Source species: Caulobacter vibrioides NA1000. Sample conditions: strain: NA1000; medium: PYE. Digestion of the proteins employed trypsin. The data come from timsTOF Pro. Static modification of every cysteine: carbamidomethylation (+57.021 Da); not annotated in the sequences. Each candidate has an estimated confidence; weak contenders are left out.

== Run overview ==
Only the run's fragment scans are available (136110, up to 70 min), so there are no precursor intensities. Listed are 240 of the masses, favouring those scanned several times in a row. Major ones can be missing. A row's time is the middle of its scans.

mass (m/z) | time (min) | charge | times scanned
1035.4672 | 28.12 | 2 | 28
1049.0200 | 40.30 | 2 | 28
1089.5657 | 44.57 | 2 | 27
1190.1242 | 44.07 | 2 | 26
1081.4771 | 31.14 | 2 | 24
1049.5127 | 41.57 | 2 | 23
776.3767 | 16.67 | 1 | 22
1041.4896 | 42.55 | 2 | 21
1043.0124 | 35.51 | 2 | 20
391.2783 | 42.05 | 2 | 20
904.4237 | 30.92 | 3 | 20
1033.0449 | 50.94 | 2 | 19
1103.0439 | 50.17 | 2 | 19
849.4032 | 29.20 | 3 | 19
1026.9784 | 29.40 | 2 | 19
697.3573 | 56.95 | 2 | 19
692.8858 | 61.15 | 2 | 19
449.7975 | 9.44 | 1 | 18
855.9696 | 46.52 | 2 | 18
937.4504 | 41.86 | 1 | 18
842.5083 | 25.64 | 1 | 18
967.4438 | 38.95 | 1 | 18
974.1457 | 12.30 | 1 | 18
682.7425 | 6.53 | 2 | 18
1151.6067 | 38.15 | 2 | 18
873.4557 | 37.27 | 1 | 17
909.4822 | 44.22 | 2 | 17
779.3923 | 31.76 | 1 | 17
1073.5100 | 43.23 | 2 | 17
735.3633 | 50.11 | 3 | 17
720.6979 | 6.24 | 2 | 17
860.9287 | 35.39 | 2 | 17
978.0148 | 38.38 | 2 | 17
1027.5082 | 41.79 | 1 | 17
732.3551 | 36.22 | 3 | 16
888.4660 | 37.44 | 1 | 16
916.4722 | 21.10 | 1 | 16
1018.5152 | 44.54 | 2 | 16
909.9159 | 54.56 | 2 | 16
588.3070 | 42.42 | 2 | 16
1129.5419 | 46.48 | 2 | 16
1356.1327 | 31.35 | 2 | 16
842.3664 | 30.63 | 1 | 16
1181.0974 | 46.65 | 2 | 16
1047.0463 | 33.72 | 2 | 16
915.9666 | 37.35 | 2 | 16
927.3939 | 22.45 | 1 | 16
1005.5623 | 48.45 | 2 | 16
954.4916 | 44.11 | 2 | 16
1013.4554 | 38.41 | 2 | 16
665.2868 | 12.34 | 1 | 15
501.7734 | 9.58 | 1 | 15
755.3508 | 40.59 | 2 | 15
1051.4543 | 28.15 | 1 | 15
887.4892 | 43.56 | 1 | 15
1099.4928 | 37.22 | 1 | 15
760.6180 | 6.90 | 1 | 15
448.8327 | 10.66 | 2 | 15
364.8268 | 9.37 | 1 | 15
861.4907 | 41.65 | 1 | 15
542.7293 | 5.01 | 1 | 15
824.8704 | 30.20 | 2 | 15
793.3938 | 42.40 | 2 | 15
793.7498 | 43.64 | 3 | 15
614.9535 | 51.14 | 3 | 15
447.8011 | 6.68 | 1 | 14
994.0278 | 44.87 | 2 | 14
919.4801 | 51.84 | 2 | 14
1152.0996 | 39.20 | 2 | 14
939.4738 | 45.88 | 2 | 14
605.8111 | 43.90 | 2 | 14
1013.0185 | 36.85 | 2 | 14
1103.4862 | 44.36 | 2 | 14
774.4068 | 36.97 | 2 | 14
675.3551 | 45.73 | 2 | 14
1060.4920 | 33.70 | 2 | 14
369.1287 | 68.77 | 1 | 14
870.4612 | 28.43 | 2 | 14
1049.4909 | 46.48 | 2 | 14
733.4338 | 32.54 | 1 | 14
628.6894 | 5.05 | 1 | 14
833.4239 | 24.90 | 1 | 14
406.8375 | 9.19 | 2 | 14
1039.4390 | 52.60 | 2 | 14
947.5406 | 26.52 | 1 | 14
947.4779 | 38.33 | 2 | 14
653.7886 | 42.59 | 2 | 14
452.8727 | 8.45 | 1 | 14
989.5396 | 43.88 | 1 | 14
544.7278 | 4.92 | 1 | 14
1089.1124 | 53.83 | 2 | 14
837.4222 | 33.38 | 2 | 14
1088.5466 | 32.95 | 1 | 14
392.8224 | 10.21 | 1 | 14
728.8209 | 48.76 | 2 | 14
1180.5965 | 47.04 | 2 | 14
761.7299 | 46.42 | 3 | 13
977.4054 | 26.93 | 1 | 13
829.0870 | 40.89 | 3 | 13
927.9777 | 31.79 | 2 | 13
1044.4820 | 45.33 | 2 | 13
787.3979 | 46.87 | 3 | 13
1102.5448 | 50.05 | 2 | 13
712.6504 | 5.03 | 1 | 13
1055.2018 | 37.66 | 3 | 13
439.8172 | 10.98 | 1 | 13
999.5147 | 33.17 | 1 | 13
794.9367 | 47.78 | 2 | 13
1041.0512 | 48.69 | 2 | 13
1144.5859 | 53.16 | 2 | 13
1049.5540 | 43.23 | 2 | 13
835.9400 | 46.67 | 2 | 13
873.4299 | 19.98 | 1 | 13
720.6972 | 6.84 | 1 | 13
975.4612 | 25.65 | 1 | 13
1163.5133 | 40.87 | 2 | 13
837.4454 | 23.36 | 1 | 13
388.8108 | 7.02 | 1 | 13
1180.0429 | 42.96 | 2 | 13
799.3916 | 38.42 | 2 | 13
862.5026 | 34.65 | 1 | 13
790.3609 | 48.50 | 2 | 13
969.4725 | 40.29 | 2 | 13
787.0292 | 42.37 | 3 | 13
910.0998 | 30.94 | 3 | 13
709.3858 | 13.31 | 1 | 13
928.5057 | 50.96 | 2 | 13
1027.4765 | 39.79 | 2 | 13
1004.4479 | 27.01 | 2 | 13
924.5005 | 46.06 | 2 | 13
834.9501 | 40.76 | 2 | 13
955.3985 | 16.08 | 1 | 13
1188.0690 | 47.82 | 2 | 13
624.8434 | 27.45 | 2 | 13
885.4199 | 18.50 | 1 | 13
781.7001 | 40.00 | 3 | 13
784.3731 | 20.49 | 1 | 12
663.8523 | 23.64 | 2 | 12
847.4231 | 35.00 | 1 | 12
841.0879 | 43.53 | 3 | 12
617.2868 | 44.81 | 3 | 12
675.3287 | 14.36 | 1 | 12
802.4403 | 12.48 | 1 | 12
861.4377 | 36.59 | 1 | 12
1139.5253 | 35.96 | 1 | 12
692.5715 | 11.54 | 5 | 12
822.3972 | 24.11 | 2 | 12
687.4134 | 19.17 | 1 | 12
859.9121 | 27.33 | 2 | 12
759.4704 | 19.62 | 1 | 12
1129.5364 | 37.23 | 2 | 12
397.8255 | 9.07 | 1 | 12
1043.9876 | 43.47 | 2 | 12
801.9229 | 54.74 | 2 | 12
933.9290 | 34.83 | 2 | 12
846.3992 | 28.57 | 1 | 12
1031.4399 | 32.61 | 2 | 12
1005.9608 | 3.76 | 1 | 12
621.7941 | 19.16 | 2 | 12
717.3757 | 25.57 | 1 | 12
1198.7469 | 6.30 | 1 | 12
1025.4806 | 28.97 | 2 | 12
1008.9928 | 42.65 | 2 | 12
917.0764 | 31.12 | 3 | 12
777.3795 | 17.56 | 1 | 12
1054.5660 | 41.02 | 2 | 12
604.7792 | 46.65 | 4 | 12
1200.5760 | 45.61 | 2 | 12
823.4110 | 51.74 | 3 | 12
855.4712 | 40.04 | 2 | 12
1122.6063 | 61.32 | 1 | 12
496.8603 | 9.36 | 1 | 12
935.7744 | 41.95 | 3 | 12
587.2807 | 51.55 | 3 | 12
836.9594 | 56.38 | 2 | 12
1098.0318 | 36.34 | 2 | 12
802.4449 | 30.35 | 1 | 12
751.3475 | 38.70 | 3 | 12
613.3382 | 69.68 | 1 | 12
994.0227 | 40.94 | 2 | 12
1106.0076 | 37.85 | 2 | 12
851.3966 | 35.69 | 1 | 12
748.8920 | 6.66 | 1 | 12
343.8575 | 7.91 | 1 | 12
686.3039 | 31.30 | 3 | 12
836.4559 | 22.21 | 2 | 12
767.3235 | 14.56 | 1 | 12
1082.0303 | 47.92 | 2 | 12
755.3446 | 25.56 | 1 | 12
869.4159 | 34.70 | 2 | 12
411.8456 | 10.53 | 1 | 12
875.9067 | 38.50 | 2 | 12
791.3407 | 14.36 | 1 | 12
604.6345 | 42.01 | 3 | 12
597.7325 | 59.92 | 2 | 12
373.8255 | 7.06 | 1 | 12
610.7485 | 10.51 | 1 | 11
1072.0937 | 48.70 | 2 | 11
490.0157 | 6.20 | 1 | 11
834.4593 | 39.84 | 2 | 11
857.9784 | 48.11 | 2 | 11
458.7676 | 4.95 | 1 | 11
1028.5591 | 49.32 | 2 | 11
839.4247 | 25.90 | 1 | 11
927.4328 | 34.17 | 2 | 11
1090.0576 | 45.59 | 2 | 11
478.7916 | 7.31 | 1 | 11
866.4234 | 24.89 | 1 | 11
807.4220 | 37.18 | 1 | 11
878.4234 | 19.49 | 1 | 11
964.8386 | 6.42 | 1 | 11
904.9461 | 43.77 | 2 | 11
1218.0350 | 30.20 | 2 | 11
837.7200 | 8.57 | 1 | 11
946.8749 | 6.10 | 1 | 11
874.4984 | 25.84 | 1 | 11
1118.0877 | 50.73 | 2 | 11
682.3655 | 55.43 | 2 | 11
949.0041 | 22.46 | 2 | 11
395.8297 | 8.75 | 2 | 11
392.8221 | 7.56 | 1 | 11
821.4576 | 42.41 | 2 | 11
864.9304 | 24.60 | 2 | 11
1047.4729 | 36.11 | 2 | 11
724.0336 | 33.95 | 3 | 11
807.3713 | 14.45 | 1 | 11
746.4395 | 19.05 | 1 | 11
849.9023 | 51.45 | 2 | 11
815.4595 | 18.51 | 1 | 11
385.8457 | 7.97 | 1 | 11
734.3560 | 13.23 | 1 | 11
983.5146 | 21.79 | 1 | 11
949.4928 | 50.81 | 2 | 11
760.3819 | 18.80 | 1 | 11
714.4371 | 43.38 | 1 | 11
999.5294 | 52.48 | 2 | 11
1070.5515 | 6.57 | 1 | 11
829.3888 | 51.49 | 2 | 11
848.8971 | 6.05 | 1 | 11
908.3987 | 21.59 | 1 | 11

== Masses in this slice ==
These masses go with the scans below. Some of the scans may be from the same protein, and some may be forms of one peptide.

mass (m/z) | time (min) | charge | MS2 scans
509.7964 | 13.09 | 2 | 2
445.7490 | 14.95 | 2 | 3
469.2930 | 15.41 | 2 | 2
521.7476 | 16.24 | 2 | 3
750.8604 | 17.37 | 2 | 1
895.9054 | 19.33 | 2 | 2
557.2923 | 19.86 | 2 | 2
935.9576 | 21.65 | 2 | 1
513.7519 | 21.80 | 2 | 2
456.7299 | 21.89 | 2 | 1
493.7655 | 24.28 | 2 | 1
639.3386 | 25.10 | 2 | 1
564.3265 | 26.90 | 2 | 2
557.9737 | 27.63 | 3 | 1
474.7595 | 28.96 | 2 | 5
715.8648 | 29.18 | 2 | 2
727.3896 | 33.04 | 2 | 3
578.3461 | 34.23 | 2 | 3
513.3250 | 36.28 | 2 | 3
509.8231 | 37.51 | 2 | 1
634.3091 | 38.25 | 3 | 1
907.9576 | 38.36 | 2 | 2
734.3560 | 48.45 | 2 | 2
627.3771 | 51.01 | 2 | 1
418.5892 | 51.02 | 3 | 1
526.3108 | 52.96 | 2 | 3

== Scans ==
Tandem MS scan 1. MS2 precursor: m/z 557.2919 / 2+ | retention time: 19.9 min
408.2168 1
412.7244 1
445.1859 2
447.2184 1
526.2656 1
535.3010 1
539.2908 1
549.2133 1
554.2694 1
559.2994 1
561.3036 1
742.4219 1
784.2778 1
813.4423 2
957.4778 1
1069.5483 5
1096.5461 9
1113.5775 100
Best hit: RGFVTYTNR (0.70)
Interpreted peaks: 957.4778 y(8)+ | 561.3036 b(5)+ | 1113.5775 precursor+

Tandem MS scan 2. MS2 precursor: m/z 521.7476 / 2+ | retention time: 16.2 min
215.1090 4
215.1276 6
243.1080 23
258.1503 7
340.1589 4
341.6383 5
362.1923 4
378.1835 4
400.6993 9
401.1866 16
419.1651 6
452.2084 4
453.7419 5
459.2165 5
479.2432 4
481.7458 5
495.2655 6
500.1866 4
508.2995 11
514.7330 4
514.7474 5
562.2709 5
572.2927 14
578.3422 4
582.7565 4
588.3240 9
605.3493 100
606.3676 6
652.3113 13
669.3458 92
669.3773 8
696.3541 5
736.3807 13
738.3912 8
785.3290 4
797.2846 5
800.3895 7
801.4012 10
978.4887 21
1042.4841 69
Best hit: GGQMPLHM[+15.9949]R (0.99)
Interpreted peaks: 459.2165 y(3)+ | 572.2927 y(4)+ | 669.3458 y(5)+ | 800.3895 y(6)+ | 400.6993 y(6)++ | 243.1080 b(3)+ | 508.2995 y(4)-CH4SO+ | 605.3493 y(5)-CH4SO+ | 652.3113 y(5)-NH3+ | 1042.4841 precursor+ | 479.2432 int MPLH

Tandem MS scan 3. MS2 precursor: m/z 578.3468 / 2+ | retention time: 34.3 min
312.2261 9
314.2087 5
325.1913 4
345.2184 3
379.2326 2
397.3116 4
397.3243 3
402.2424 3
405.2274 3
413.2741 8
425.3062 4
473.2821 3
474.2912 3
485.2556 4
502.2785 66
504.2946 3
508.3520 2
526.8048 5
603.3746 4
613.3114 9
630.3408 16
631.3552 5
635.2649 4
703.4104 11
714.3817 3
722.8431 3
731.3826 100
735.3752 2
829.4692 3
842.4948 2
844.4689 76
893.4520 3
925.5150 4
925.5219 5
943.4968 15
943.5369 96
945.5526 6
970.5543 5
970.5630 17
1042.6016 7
Best hit: IVVITQPMVR (0.99)
Interpreted peaks: 405.2274 y(3)+ | 502.2785 y(4)+ | 630.3408 y(5)+ | 731.3826 y(6)+ | 844.4689 y(7)+ | 943.5369 y(8)+ | 1042.6016 y(9)+ | 312.2261 b(3)+ | 425.3062 b(4)+ | 485.2556 y(4)-NH3+ | 613.3114 y(5)-NH3+ | 925.5219 y(8)-H2O+ | 508.3520 b(5)-H2O+ | 314.2087 int VIT | 413.2741 int VVIT

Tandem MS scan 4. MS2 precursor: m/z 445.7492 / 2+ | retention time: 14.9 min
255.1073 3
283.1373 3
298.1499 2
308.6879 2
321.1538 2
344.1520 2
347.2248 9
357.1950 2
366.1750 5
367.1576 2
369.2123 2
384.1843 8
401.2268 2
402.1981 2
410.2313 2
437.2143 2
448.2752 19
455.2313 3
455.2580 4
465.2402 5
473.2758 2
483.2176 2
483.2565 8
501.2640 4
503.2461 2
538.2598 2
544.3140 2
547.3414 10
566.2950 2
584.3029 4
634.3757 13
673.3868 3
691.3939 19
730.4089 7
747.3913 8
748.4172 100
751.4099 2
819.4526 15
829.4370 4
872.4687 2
Best hit: AAGGSVTVTK (0.99)
Interpreted peaks: 347.2248 y(3)+ | 448.2752 y(4)+ | 547.3414 y(5)+ | 634.3757 y(6)+ | 691.3939 y(7)+ | 748.4172 y(8)+ | 819.4526 y(9)+ | 410.2313 y(9)++ | 344.1520 b(5)+ | 308.6879 y(6)-H2O++ | 673.3868 y(7)-H2O+ | 730.4089 y(8)-H2O+ | 401.2268 y(9)-H2O++

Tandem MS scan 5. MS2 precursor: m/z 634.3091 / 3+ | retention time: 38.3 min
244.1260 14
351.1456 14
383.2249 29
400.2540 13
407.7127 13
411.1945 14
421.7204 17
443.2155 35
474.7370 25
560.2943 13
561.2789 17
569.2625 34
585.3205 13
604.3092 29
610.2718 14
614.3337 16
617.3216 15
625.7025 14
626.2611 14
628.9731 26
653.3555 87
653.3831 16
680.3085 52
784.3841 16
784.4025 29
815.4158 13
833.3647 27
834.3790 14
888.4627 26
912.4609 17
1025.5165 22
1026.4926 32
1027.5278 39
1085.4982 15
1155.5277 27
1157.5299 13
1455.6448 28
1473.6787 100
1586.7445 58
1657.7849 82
Best hit: SGVAINGFEGGQMPLHMR (0.99)
Interpreted peaks: 443.2155 y(3)+ | 653.3555 y(5)+ | 784.4025 y(6)+ | 912.4609 y(7)+ | 1026.4926 y(9)+ | 1155.5277 y(10)+ | 680.3085 y(12)++ | 1473.6787 y(13)+ | 1586.7445 y(14)+ | 1657.7849 y(15)+ | 244.1260 b(3)+ | 569.2625 y(10)-H2O++ | 1455.6448 y(13)-H2O+

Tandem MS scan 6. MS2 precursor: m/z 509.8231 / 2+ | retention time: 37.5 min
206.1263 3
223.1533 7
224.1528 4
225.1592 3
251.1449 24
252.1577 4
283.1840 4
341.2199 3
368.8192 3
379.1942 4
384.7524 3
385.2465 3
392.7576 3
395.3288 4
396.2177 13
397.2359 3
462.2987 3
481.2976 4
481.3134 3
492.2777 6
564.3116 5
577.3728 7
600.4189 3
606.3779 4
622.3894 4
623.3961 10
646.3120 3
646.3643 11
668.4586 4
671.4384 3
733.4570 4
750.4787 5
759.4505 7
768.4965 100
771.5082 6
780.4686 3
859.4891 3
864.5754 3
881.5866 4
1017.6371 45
Best hit: HLPALNLLK (0.99)
Interpreted peaks: 600.4189 y(5)+ | 671.4384 y(6)+ | 768.4965 y(7)+ | 384.7524 y(7)++ | 881.5866 y(8)+ | 646.3643 b(6)+ | 759.4505 b(7)+ | 223.1533 a(2)+ | 341.2199 int LNL | 622.3894 int PALNLL

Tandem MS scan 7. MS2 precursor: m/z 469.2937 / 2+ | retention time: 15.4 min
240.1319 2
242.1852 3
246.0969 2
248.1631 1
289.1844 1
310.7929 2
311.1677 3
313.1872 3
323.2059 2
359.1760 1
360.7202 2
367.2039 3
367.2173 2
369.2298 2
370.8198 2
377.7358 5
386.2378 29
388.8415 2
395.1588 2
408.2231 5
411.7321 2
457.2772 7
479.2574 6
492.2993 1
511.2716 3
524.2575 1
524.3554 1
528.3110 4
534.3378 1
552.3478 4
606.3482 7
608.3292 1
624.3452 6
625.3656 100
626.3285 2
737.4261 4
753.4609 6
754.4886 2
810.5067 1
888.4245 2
Best hit: ALKPAAPAAK (0.99)
Interpreted peaks: 289.1844 y(3)+ | 386.2378 y(4)+ | 457.2772 y(5)+ | 528.3110 y(6)+ | 625.3656 y(7)+ | 313.1872 y(7)++ | 753.4609 y(8)+ | 552.3478 b(6)+ | 360.7202 b(8)++ | 608.3292 y(7)-NH3+ | 534.3378 b(6)-H2O+ | 524.3554 a(6)+ | 240.1319 int PAA | 242.1852 int LK | 311.1677 int AAPA | 408.2231 int PAAPA | 479.2574 int PAAPAA

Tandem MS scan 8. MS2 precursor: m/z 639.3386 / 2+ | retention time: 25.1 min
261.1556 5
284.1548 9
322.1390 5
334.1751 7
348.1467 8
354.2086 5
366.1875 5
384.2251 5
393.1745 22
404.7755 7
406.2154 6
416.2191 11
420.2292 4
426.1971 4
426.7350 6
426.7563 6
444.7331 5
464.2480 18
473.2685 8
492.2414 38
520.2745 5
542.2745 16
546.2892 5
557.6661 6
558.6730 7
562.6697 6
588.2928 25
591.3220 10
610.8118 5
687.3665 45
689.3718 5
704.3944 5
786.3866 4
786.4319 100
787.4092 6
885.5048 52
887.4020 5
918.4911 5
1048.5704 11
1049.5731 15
Best hit: SAAYVVVDTQPK (0.99)
Interpreted peaks: 473.2685 y(4)+ | 588.2928 y(5)+ | 687.3665 y(6)+ | 786.4319 y(7)+ | 885.5048 y(8)+ | 1048.5704 y(9)+ | 393.1745 b(4)+ | 492.2414 b(5)+ | 591.3220 b(6)+ | 787.4092 b(8)-H2O+ | 464.2480 a(5)+ | 334.1751 int AYV

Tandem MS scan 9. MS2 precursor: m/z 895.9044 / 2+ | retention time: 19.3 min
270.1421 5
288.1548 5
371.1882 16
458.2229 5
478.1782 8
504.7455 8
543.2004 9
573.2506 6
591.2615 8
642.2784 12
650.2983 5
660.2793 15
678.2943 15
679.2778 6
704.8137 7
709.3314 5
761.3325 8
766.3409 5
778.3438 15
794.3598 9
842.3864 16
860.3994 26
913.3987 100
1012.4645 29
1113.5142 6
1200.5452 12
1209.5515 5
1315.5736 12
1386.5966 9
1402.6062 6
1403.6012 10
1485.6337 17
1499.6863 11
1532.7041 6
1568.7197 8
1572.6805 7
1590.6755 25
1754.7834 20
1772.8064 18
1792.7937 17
Best hit: SISTSDSTVPHTGGTASGE (0.99)
Interpreted peaks: 913.3987 y(10)+ | 1012.4645 y(11)+ | 1113.5142 y(12)+ | 1200.5452 y(13)+ | 1315.5736 y(14)+ | 1402.6062 y(15)+ | 1590.6755 y(17)+ | 288.1548 b(3)+ | 591.2615 b(6)+ | 678.2943 b(7)+ | 1499.6863 b(16)+ | 1485.6337 y(16)-H2O+ | 1572.6805 y(17)-H2O+ | 270.1421 b(3)-H2O+ | 371.1882 b(4)-H2O+ | 458.2229 b(5)-H2O+ | 573.2506 b(6)-H2O+ | 660.2793 b(7)-H2O+ | 761.3325 b(8)-H2O+ | 860.3994 b(9)-H2O+ | 1568.7197 b(17)-H2O+ | 650.2983 a(7)+ | 1403.6012 y(15)+ 13C

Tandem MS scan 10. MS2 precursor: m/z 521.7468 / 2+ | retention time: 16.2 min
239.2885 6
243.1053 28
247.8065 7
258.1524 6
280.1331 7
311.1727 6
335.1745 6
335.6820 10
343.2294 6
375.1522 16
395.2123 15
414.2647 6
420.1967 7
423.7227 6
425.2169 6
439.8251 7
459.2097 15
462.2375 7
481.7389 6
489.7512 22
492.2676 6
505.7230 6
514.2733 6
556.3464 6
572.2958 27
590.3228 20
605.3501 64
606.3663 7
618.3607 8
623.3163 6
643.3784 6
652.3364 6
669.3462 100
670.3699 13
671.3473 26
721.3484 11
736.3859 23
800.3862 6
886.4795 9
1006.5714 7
Same precursor as scan 2 and at about the same time. Recurring here: that scan's b(3)+, y(3)+, y(4)+, y(5)+ and y(6)+.
Best hit: GGQMPLHM[+15.9949]R (0.99)
Interpreted peaks: 459.2097 y(3)+ | 572.2958 y(4)+ | 669.3462 y(5)+ | 335.1745 y(5)++ | 800.3862 y(6)+ | 243.1053 b(3)+ | 721.3484 b(7)+ | 258.1524 y(2)-CH4SO+ | 395.2123 y(3)-CH4SO+ | 605.3501 y(5)-CH4SO+ | 736.3859 y(6)-CH4SO+ | 489.7512 precursor-CH4SO++

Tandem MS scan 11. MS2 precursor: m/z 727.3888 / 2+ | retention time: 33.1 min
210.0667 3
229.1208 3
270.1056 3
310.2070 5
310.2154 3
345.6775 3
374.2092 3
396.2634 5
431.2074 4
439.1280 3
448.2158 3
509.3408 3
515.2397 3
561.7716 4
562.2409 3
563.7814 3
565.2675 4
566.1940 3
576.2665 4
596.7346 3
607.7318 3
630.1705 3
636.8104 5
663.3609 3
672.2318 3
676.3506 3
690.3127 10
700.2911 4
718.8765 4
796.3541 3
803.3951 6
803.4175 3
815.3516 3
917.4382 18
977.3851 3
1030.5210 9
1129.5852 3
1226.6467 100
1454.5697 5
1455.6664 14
Best hit: AGVPVINLNQDASR (0.99)
Interpreted peaks: 448.2158 y(4)+ | 576.2665 y(5)+ | 690.3127 y(6)+ | 803.3951 y(7)+ | 917.4382 y(8)+ | 1030.5210 y(9)+ | 1129.5852 y(10)+ | 1226.6467 y(11)+ | 663.3609 y(12)++ | 718.8765 precursor-NH3++

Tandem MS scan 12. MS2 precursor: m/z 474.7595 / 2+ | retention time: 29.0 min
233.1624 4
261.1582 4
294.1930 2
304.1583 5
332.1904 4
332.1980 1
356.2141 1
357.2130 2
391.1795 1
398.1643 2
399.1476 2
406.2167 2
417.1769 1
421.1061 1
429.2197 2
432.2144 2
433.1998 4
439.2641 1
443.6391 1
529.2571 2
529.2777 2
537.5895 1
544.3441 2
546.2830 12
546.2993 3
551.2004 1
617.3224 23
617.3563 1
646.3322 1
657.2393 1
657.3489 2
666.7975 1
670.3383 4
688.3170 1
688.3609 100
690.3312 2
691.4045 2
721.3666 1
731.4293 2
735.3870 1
Best hit: FIAALEER (0.99)
Interpreted peaks: 304.1583 y(2)+ | 433.1998 y(3)+ | 546.2830 y(4)+ | 617.3224 y(5)+ | 688.3609 y(6)+ | 261.1582 b(2)+ | 332.1980 b(3)+ | 529.2571 y(4)-NH3+ | 670.3383 y(6)-H2O+ | 233.1624 a(2)+

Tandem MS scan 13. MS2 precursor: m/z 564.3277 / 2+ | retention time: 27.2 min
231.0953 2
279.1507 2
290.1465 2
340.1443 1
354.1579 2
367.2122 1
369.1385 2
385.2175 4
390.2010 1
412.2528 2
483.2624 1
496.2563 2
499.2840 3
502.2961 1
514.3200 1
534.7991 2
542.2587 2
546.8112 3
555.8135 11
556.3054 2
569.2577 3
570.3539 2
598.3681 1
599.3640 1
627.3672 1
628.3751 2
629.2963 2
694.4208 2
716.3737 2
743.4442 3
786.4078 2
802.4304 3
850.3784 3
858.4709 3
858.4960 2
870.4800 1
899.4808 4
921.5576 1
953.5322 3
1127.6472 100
Best hit: RIDQLLVDR (0.65)
Interpreted peaks: 290.1465 y(2)+ | 502.2961 y(4)+ | 743.4442 y(6)+ | 858.4709 y(7)+ | 385.2175 b(3)+ | 953.5322 b(8)+ | 367.2122 b(3)-H2O+ | 496.2563 b(4)-NH3+ | 555.8135 precursor-NH3++ | 1127.6472 precursor+

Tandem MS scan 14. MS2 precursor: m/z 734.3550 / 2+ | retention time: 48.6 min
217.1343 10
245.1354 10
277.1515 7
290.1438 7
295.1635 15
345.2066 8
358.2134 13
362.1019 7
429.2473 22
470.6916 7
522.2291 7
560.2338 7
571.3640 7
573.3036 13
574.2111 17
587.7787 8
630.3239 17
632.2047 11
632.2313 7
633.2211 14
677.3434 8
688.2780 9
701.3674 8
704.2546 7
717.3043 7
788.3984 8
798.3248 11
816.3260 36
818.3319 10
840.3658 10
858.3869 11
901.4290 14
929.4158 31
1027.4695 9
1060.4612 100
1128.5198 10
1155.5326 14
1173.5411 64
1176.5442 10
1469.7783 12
Best hit: IMLAGSGADDELIY (0.99)
Interpreted peaks: 295.1635 y(2)+ | 358.2134 b(3)+ | 429.2473 b(4)+ | 573.3036 b(6)+ | 630.3239 b(7)+ | 701.3674 b(8)+ | 1060.4612 b(11)+ | 1173.5411 b(12)+ | 277.1515 y(2)-H2O+ | 1155.5326 b(12)-H2O+ | 217.1343 a(2)+

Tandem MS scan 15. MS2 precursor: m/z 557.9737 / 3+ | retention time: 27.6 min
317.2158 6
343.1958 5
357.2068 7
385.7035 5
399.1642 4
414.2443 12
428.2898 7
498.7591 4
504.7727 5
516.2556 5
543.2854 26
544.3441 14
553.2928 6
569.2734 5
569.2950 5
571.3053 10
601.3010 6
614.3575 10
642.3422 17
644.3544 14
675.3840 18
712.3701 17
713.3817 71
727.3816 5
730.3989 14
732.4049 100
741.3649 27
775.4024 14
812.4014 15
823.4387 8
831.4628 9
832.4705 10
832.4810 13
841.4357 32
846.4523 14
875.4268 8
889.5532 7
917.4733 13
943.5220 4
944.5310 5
Best hit: LKDVDAAQVGMVQVAK (0.99)
Interpreted peaks: 317.2158 y(3)+ | 544.3441 y(5)+ | 675.3840 y(6)+ | 732.4049 y(7)+ | 831.4628 y(8)+ | 357.2068 b(3)+ | 571.3053 b(5)+ | 642.3422 b(6)+ | 713.3817 b(7)+ | 841.4357 b(8)+ | 553.2928 b(5)-H2O+ | 823.4387 b(8)-H2O+ | 343.1958 int KDV | 832.4705 y(8)+ 13C

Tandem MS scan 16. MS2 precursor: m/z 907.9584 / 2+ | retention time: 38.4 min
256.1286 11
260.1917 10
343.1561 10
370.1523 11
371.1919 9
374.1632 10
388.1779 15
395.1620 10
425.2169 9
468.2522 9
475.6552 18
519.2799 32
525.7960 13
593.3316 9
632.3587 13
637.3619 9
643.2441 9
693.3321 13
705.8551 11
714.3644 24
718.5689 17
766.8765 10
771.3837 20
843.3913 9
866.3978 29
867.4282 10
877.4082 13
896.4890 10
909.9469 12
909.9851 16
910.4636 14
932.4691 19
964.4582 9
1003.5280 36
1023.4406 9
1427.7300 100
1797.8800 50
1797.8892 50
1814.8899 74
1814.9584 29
Best hit: SSVNPNNVAWNISGDIK (0.90)
Interpreted peaks: 260.1917 y(2)+ | 519.2799 y(5)+ | 632.3587 y(6)+ | 932.4691 y(8)+ | 1003.5280 y(9)+ | 1427.7300 y(13)+ | 714.3644 y(13)++ | 771.3837 y(14)++ | 388.1779 b(4)+ | 705.8551 y(13)-NH3++ | 256.1286 b(3)-H2O+ | 866.3978 b(9)-NH3+ | 1814.8899 precursor+

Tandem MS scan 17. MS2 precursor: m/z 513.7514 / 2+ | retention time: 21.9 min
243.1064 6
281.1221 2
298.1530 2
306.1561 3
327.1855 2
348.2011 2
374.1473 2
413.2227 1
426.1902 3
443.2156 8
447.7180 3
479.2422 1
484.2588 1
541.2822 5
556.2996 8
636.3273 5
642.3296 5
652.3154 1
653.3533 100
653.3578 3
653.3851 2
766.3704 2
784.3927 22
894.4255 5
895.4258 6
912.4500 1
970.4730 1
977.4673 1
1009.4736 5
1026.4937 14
Relative to scan 10, the neutral mass is about 15.99 Da lighter. The peaks in common include scan 10's b(3)+. Moved by the same mass: that scan's y(3)+ to 443.2156, y(4)+ to 556.2996, y(5)+ to 653.3533, y(6)+ to 784.3927.
Best hit: GGQMPLHMR (0.99)
Interpreted peaks: 306.1561 y(2)+ | 443.2156 y(3)+ | 556.2996 y(4)+ | 653.3533 y(5)+ | 784.3927 y(6)+ | 912.4500 y(7)+ | 243.1064 b(3)+ | 374.1473 b(4)+ | 426.1902 y(3)-NH3+ | 636.3273 y(5)-NH3+ | 895.4258 y(7)-NH3+ | 1026.4937 precursor+ | 348.2011 int PLH | 479.2422 int MPLH

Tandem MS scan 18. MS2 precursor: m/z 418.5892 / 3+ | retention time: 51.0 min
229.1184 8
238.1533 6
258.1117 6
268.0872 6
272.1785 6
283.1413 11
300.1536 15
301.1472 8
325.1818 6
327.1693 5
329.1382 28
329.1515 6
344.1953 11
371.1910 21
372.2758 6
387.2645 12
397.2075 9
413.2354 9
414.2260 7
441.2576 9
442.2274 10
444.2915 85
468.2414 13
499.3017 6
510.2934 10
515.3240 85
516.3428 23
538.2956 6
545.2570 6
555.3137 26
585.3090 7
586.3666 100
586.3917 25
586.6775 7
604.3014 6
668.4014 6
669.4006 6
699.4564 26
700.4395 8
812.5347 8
Best hit: LDAAALIAAGVIR (0.99)
Interpreted peaks: 387.2645 y(3)+ | 444.2915 y(4)+ | 515.3240 y(5)+ | 586.3666 y(6)+ | 699.4564 y(7)+ | 812.5347 y(8)+ | 229.1184 b(2)+ | 300.1536 b(3)+ | 371.1910 b(4)+ | 442.2274 b(5)+ | 555.3137 b(6)+ | 668.4014 b(7)+

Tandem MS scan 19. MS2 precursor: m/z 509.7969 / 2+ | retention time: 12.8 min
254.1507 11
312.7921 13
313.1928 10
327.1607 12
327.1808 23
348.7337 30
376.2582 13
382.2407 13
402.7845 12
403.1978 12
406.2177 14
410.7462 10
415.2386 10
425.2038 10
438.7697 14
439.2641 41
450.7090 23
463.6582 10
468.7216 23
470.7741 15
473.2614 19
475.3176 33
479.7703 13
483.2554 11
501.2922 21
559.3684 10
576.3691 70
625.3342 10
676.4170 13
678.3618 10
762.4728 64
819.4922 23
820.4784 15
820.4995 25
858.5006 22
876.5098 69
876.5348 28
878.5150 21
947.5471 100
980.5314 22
Compared with scan 4, the neutral mass is about 128.10 Da heavier. Shifted by that mass: that scan's y(3)+ to 475.3176 (y(4)+ here), y(4)+ to 576.3691 (y(5)+ here), y(6)+ to 762.4728 (y(7)+ here), y(7)+ to 819.4922 (y(8)+ here), y(8)+ to 876.5098 (y(9)+ here).
Best hit: AAGGSVTVTKK (0.99)
Interpreted peaks: 376.2582 y(3)+ | 475.3176 y(4)+ | 576.3691 y(5)+ | 762.4728 y(7)+ | 819.4922 y(8)+ | 876.5098 y(9)+ | 438.7697 y(9)++ | 947.5471 y(10)+ | 858.5006 y(9)-H2O+ | 625.3342 b(8)-H2O+ | 501.2922 precursor-NH3++

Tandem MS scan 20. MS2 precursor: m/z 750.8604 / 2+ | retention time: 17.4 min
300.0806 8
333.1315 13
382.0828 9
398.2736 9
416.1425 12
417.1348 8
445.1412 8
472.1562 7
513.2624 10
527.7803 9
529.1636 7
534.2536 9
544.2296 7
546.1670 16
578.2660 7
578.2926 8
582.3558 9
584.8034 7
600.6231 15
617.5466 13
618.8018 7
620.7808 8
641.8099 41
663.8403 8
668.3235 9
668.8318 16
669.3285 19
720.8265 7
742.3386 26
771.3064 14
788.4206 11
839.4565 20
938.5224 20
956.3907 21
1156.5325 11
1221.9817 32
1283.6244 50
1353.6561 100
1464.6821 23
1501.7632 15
Best hit: VVAKPSEQVDDNAE (0.99)
Interpreted peaks: 398.2736 b(4)+ | 582.3558 b(6)+ | 839.4565 b(8)+ | 938.5224 b(9)+ | 641.8099 b(12)++ | 1353.6561 b(13)+ | 546.1670 y(5)-NH3+ | 668.3235 b(13)-H2O++ | 742.3386 precursor-NH3++

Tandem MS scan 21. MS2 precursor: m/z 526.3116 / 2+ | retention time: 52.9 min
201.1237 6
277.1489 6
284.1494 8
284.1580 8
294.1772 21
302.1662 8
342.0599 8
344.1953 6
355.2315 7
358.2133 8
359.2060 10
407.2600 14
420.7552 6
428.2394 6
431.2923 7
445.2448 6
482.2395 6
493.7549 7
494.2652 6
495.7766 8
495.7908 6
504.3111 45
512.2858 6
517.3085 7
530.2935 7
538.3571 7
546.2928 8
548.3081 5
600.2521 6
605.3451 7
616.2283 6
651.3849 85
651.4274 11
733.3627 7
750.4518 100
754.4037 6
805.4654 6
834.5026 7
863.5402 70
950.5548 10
Best hit: TSLVFPIFK (0.99)
Interpreted peaks: 294.1772 y(2)+ | 407.2600 y(3)+ | 504.3111 y(4)+ | 651.3849 y(5)+ | 750.4518 y(6)+ | 863.5402 y(7)+ | 950.5548 y(8)+ | 302.1662 b(3)+ | 548.3081 b(5)+ | 277.1489 y(2)-NH3+ | 284.1580 b(3)-H2O+ | 530.2935 b(5)-H2O+ | 517.3085 precursor-H2O++ | 344.1953 int VFP

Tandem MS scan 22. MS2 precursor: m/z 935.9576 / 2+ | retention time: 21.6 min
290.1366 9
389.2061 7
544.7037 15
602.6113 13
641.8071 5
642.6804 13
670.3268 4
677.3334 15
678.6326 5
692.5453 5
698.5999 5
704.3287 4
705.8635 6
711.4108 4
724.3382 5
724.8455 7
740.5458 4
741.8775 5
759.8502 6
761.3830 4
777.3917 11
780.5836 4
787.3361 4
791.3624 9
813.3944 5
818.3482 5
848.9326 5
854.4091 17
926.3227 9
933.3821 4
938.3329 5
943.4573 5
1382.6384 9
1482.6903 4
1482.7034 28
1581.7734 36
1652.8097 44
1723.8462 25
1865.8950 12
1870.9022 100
Best hit: VVAKPSEQVDDNAEVAAE (0.99)
Interpreted peaks: 290.1366 y(3)+ | 389.2061 y(4)+ | 818.3482 y(8)+ | 933.3821 y(9)+ | 711.4108 b(7)+ | 641.8071 b(12)++ | 677.3334 b(13)++ | 1482.7034 b(14)+ | 1581.7734 b(15)+ | 1652.8097 b(16)+ | 1723.8462 b(17)+ | 1870.9022 precursor+

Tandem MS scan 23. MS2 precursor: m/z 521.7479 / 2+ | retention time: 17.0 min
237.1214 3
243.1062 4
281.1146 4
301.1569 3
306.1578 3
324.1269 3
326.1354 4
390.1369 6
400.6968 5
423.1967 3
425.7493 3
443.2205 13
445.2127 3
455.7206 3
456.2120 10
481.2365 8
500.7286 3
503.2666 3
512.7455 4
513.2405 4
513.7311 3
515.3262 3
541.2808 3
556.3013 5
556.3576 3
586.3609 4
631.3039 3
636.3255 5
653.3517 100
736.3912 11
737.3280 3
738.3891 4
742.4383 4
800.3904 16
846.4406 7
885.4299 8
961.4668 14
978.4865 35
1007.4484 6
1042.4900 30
The same precursor as scan 2. A modification may sit on another residue here, which would move the fragments between the two sites. Shared peaks include scan 2's b(3)+, y(6)+ and y(6)++.
Best hit: GGQM[+15.9949]PLHMR (0.99)
Interpreted peaks: 306.1578 y(2)+ | 443.2205 y(3)+ | 556.3013 y(4)+ | 653.3517 y(5)+ | 800.3904 y(6)+ | 400.6968 y(6)++ | 243.1062 b(3)+ | 390.1369 b(4)+ | 737.3280 b(7)+ | 636.3255 y(5)-NH3+ | 736.3912 y(6)-CH4SO+ | 456.2120 y(7)-NH3++ | 423.1967 b(5)-CH4SO+ | 512.7455 precursor-H2O++ | 513.2405 precursor-NH3++ | 1042.4900 precursor+

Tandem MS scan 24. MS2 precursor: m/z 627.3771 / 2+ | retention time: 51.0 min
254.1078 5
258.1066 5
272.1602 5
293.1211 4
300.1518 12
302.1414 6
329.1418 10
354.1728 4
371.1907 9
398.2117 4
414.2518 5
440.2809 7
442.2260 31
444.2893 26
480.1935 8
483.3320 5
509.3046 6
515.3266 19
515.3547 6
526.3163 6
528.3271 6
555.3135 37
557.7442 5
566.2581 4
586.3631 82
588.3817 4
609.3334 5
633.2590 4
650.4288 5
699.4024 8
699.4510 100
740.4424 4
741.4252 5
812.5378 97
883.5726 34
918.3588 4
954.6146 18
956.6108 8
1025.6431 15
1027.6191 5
Same neutral mass as scan 18, in a different charge state and at about the same time. The peaks in common include that scan's b(4)+, b(5)+, b(6)+, y(4)+, y(5)+, y(6)+, y(7)+ and y(8)+.
Best hit: LDAAALIAAGVIR (0.99)
Interpreted peaks: 444.2893 y(4)+ | 515.3266 y(5)+ | 586.3631 y(6)+ | 699.4510 y(7)+ | 812.5378 y(8)+ | 883.5726 y(9)+ | 954.6146 y(10)+ | 1025.6431 y(11)+ | 300.1518 b(3)+ | 371.1907 b(4)+ | 442.2260 b(5)+ | 555.3135 b(6)+ | 272.1602 a(3)+ | 258.1066 int DAA | 329.1418 int DAAA

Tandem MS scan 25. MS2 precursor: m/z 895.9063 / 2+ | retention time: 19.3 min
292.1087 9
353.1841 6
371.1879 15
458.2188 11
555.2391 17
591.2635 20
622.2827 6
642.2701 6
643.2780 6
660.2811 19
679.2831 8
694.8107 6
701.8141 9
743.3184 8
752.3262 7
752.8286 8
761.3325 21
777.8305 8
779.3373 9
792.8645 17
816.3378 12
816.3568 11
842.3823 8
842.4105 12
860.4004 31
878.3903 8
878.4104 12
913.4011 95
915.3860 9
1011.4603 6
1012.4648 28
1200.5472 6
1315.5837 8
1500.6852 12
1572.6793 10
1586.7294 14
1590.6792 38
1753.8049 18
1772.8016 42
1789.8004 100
Same precursor as scan 9 and at about the same time. Recurring here: that scan's b(6)+, y(10)+, y(11)+, y(13)+, y(14)+ and y(17)+.
Best hit: SISTSDSTVPHTGGTASGE (0.99)
Interpreted peaks: 292.1087 y(3)+ | 679.2831 y(8)+ | 816.3568 y(9)+ | 913.4011 y(10)+ | 1012.4648 y(11)+ | 1200.5472 y(13)+ | 1315.5837 y(14)+ | 701.8141 y(15)++ | 752.3262 y(16)++ | 1590.6792 y(17)+ | 591.2635 b(6)+ | 779.3373 b(8)+ | 878.4104 b(9)+ | 1586.7294 b(17)+ | 743.3184 y(16)-H2O++ | 1572.6793 y(17)-H2O+ | 371.1879 b(4)-H2O+ | 458.2188 b(5)-H2O+ | 660.2811 b(7)-H2O+ | 761.3325 b(8)-H2O+ | 860.4004 b(9)-H2O+ | 752.8286 y(16)++ 13C

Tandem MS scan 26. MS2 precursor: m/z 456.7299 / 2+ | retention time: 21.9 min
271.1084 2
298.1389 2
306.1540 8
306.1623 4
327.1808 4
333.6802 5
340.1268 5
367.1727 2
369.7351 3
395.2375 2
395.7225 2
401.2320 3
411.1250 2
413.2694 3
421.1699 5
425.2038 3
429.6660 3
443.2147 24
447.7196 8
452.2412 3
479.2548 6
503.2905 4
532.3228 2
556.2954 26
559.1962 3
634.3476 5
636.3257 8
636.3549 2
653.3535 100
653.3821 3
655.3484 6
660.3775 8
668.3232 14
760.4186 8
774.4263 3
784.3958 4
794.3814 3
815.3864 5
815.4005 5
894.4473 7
Relative to scan 17, the neutral mass is about 114.04 Da lighter. Shared peaks include that scan's y(2)+, y(3)+, y(4)+, y(5)+ and y(6)+.
Best hit: QMPLHMR (0.99)
Interpreted peaks: 306.1623 y(2)+ | 443.2147 y(3)+ | 556.2954 y(4)+ | 653.3535 y(5)+ | 327.1808 y(5)++ | 784.3958 y(6)+ | 425.2038 y(3)-H2O+ | 636.3257 y(5)-NH3+ | 340.1268 b(3)-NH3+ | 452.2412 b(4)-H2O+ | 447.7196 precursor-H2O++

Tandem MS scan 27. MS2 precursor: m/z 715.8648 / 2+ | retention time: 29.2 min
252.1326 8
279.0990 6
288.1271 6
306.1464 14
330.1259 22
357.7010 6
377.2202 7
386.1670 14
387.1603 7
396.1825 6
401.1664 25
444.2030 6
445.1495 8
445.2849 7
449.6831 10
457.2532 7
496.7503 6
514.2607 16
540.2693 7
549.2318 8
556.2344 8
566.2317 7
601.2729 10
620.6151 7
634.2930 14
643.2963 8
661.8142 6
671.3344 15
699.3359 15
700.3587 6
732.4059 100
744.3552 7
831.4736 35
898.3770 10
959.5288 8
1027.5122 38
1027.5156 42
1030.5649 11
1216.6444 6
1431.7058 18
Relative to scan 15, this peptide measures about 241.18 Da lighter. Recurring here: that scan's y(7)+ and y(8)+. Moved by the same mass: scan 15's b(5)+ to 330.1259 (b(3)+ here), b(6)+ to 401.1664 (b(4)+ here).
Best hit: DVDAAQVGMVQVAK (0.99)
Interpreted peaks: 445.2849 y(4)+ | 732.4059 y(7)+ | 831.4736 y(8)+ | 959.5288 y(9)+ | 1030.5649 y(10)+ | 1216.6444 y(12)+ | 330.1259 b(3)+ | 401.1664 b(4)+ | 699.3359 b(7)+ | 671.3344 a(7)+ | 386.1670 int DAAQ

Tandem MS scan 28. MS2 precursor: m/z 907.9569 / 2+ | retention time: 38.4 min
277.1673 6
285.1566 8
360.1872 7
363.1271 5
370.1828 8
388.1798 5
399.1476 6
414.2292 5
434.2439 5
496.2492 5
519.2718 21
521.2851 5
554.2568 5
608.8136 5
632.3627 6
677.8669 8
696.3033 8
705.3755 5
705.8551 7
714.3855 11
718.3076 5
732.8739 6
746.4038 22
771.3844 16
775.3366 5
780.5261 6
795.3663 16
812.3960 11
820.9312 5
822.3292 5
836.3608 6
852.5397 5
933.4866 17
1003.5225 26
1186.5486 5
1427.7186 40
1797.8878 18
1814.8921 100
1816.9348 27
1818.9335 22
Same precursor as scan 16 and at about the same time. Recurring here: scan 16's b(4)+, y(5)+, y(6)+, y(9)+, y(13)+ and y(14)++.
Best hit: SSVNPNNVAWNISGDIK (0.99)
Interpreted peaks: 519.2718 y(5)+ | 632.3627 y(6)+ | 746.4038 y(7)+ | 1003.5225 y(9)+ | 608.8136 y(11)++ | 1427.7186 y(13)+ | 771.3844 y(14)++ | 820.9312 y(15)++ | 388.1798 b(4)+ | 812.3960 b(8)+ | 414.2292 y(4)-H2O+ | 705.3755 y(13)-H2O++ | 705.8551 y(13)-NH3++ | 696.3033 b(7)-NH3+ | 795.3663 b(8)-NH3+ | 360.1872 a(4)+ | 1814.8921 precursor+ | 285.1566 int NVA | 496.2492 int PNNVA

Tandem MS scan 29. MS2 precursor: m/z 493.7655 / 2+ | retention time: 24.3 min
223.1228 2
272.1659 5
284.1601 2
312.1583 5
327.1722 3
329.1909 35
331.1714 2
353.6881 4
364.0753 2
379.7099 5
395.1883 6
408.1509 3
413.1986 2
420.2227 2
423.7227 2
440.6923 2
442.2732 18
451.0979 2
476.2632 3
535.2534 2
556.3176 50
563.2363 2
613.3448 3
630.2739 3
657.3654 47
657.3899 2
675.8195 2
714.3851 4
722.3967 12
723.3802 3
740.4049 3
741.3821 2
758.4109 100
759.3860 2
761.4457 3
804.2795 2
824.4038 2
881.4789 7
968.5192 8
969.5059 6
Best hit: DLTTNIGPR (0.99)
Interpreted peaks: 329.1909 y(3)+ | 442.2732 y(4)+ | 556.3176 y(5)+ | 657.3654 y(6)+ | 758.4109 y(7)+ | 379.7099 y(7)++ | 740.4049 y(7)-H2O+ | 741.3821 y(7)-NH3+ | 413.1986 b(4)-H2O+

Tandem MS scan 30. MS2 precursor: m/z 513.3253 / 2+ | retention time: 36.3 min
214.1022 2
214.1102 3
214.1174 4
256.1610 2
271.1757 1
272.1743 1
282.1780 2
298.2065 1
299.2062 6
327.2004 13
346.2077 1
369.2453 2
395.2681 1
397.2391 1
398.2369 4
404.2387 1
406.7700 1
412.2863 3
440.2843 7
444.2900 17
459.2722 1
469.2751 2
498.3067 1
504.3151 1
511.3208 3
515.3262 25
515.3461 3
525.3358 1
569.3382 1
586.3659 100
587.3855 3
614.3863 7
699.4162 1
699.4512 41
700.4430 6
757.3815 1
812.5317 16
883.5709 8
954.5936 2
Relative to scan 24, this peptide measures about 228.10 Da lighter. Shared peaks include that scan's y(4)+, y(5)+, y(6)+, y(7)+, y(8)+ and y(9)+. Moved by the same mass: that scan's b(5)+ to 214.1174 (b(3)+ here), b(6)+ to 327.2004 (b(4)+ here).
Best hit: AAALIAAGVIR (0.99)
Interpreted peaks: 444.2900 y(4)+ | 515.3262 y(5)+ | 586.3659 y(6)+ | 699.4512 y(7)+ | 812.5317 y(8)+ | 406.7700 y(8)++ | 883.5709 y(9)+ | 214.1174 b(3)+ | 327.2004 b(4)+ | 440.2843 b(5)+ | 511.3208 b(6)+ | 271.1757 y(2)-NH3+ | 498.3067 y(5)-NH3+ | 569.3382 y(6)-NH3+ | 299.2062 a(4)+ | 412.2863 a(5)+ | 504.3151 precursor-H2O++ | 369.2453 int AALI

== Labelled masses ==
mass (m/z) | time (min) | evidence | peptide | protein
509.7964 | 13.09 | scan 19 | AAGGSVTVTKK | rplO
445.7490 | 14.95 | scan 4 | AAGGSVTVTK | rplO
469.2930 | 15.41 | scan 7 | ALKPAAPAAK | Carboxypeptidase Q (A0A0H3CB13)
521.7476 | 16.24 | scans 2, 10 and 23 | GGQM[+15.9949]PLHMR | rplO
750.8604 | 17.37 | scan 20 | VVAKPSEQVDDNAE | rRNA methylase (A0A0H3C7Y8)
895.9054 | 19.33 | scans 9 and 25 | SISTSDSTVPHTGGTASGE | Carboxypeptidase Q (A0A0H3CB13)
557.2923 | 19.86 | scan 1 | RGFVTYTNR (uncertain) | Competence/damage-inducible protein CinA (A0A0H3C959), if the peptide is right
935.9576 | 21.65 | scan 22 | VVAKPSEQVDDNAEVAAE | rRNA methylase (A0A0H3C7Y8)
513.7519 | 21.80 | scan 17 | GGQMPLHMR | rplO
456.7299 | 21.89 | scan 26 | QMPLHMR | rplO
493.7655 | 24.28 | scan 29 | DLTTNIGPR | Carboxypeptidase Q (A0A0H3CB13)
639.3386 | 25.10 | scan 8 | SAAYVVVDTQPK | DUF2155 domain-containing protein (A0A0H3C7V3)
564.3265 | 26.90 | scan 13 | RIDQLLVDR (uncertain) | rRNA methylase (A0A0H3C7Y8), if the peptide is right
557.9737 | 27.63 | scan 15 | LKDVDAAQVGMVQVAK | fliG
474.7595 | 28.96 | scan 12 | FIAALEER | fliG
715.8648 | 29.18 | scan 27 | DVDAAQVGMVQVAK | fliG
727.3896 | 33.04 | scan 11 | AGVPVINLNQDASR | Carboxypeptidase Q (A0A0H3CB13)
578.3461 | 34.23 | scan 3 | IVVITQPMVR | Carboxypeptidase Q (A0A0H3CB13)
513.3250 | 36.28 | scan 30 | AAALIAAGVIR | rplO
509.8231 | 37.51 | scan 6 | HLPALNLLK | mraY
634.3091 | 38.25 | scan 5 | SGVAINGFEGGQMPLHMR | rplO
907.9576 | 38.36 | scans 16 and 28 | SSVNPNNVAWNISGDIK | Carboxypeptidase Q (A0A0H3CB13)
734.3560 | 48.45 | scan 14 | IMLAGSGADDELIY | fliG
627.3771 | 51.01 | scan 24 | LDAAALIAAGVIR | rplO
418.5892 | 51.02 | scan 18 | LDAAALIAAGVIR | rplO
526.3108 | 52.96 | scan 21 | TSLVFPIFK | mraY

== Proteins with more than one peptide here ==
- Scans 2, 4, 5, 10, 17, 18, 19, 23, 24, 26 and 30: 7 peptides of Large ribosomal subunit protein uL15 (rplO, B8H4F3). These scans cover residues 43-60, 97-109 and 144-154 of its 161 residues.
- Scans 3, 7, 9, 11, 16, 25, 28 and 29: 6 peptides of Carboxypeptidase Q (CCNA_02627, A0A0H3CB13). These scans cover residues 48-56, 150-159, 192-210, 246-262, 402-415 and 458-467 of its 467 residues.
- Scans 6 and 21: 2 peptides of Phospho-N-acetylmuramoyl-pentapeptide-transferase (mraY, B8H097). These scans cover residues 15-23 and 168-176 of its 370 residues.
- Scans 12, 14, 15 and 27: 4 peptides of Flagellar motor switch protein FliG (fliG, Q04955). These scans cover residues 220-227, 304-319 and 327-340 of its 340 residues.
- Scans 20 and 22: 2 peptides of rRNA methylase (CCNA_01385, A0A0H3C7Y8). These scans cover residues 37-54 of its 243 residues. Scan 13 may belong here too.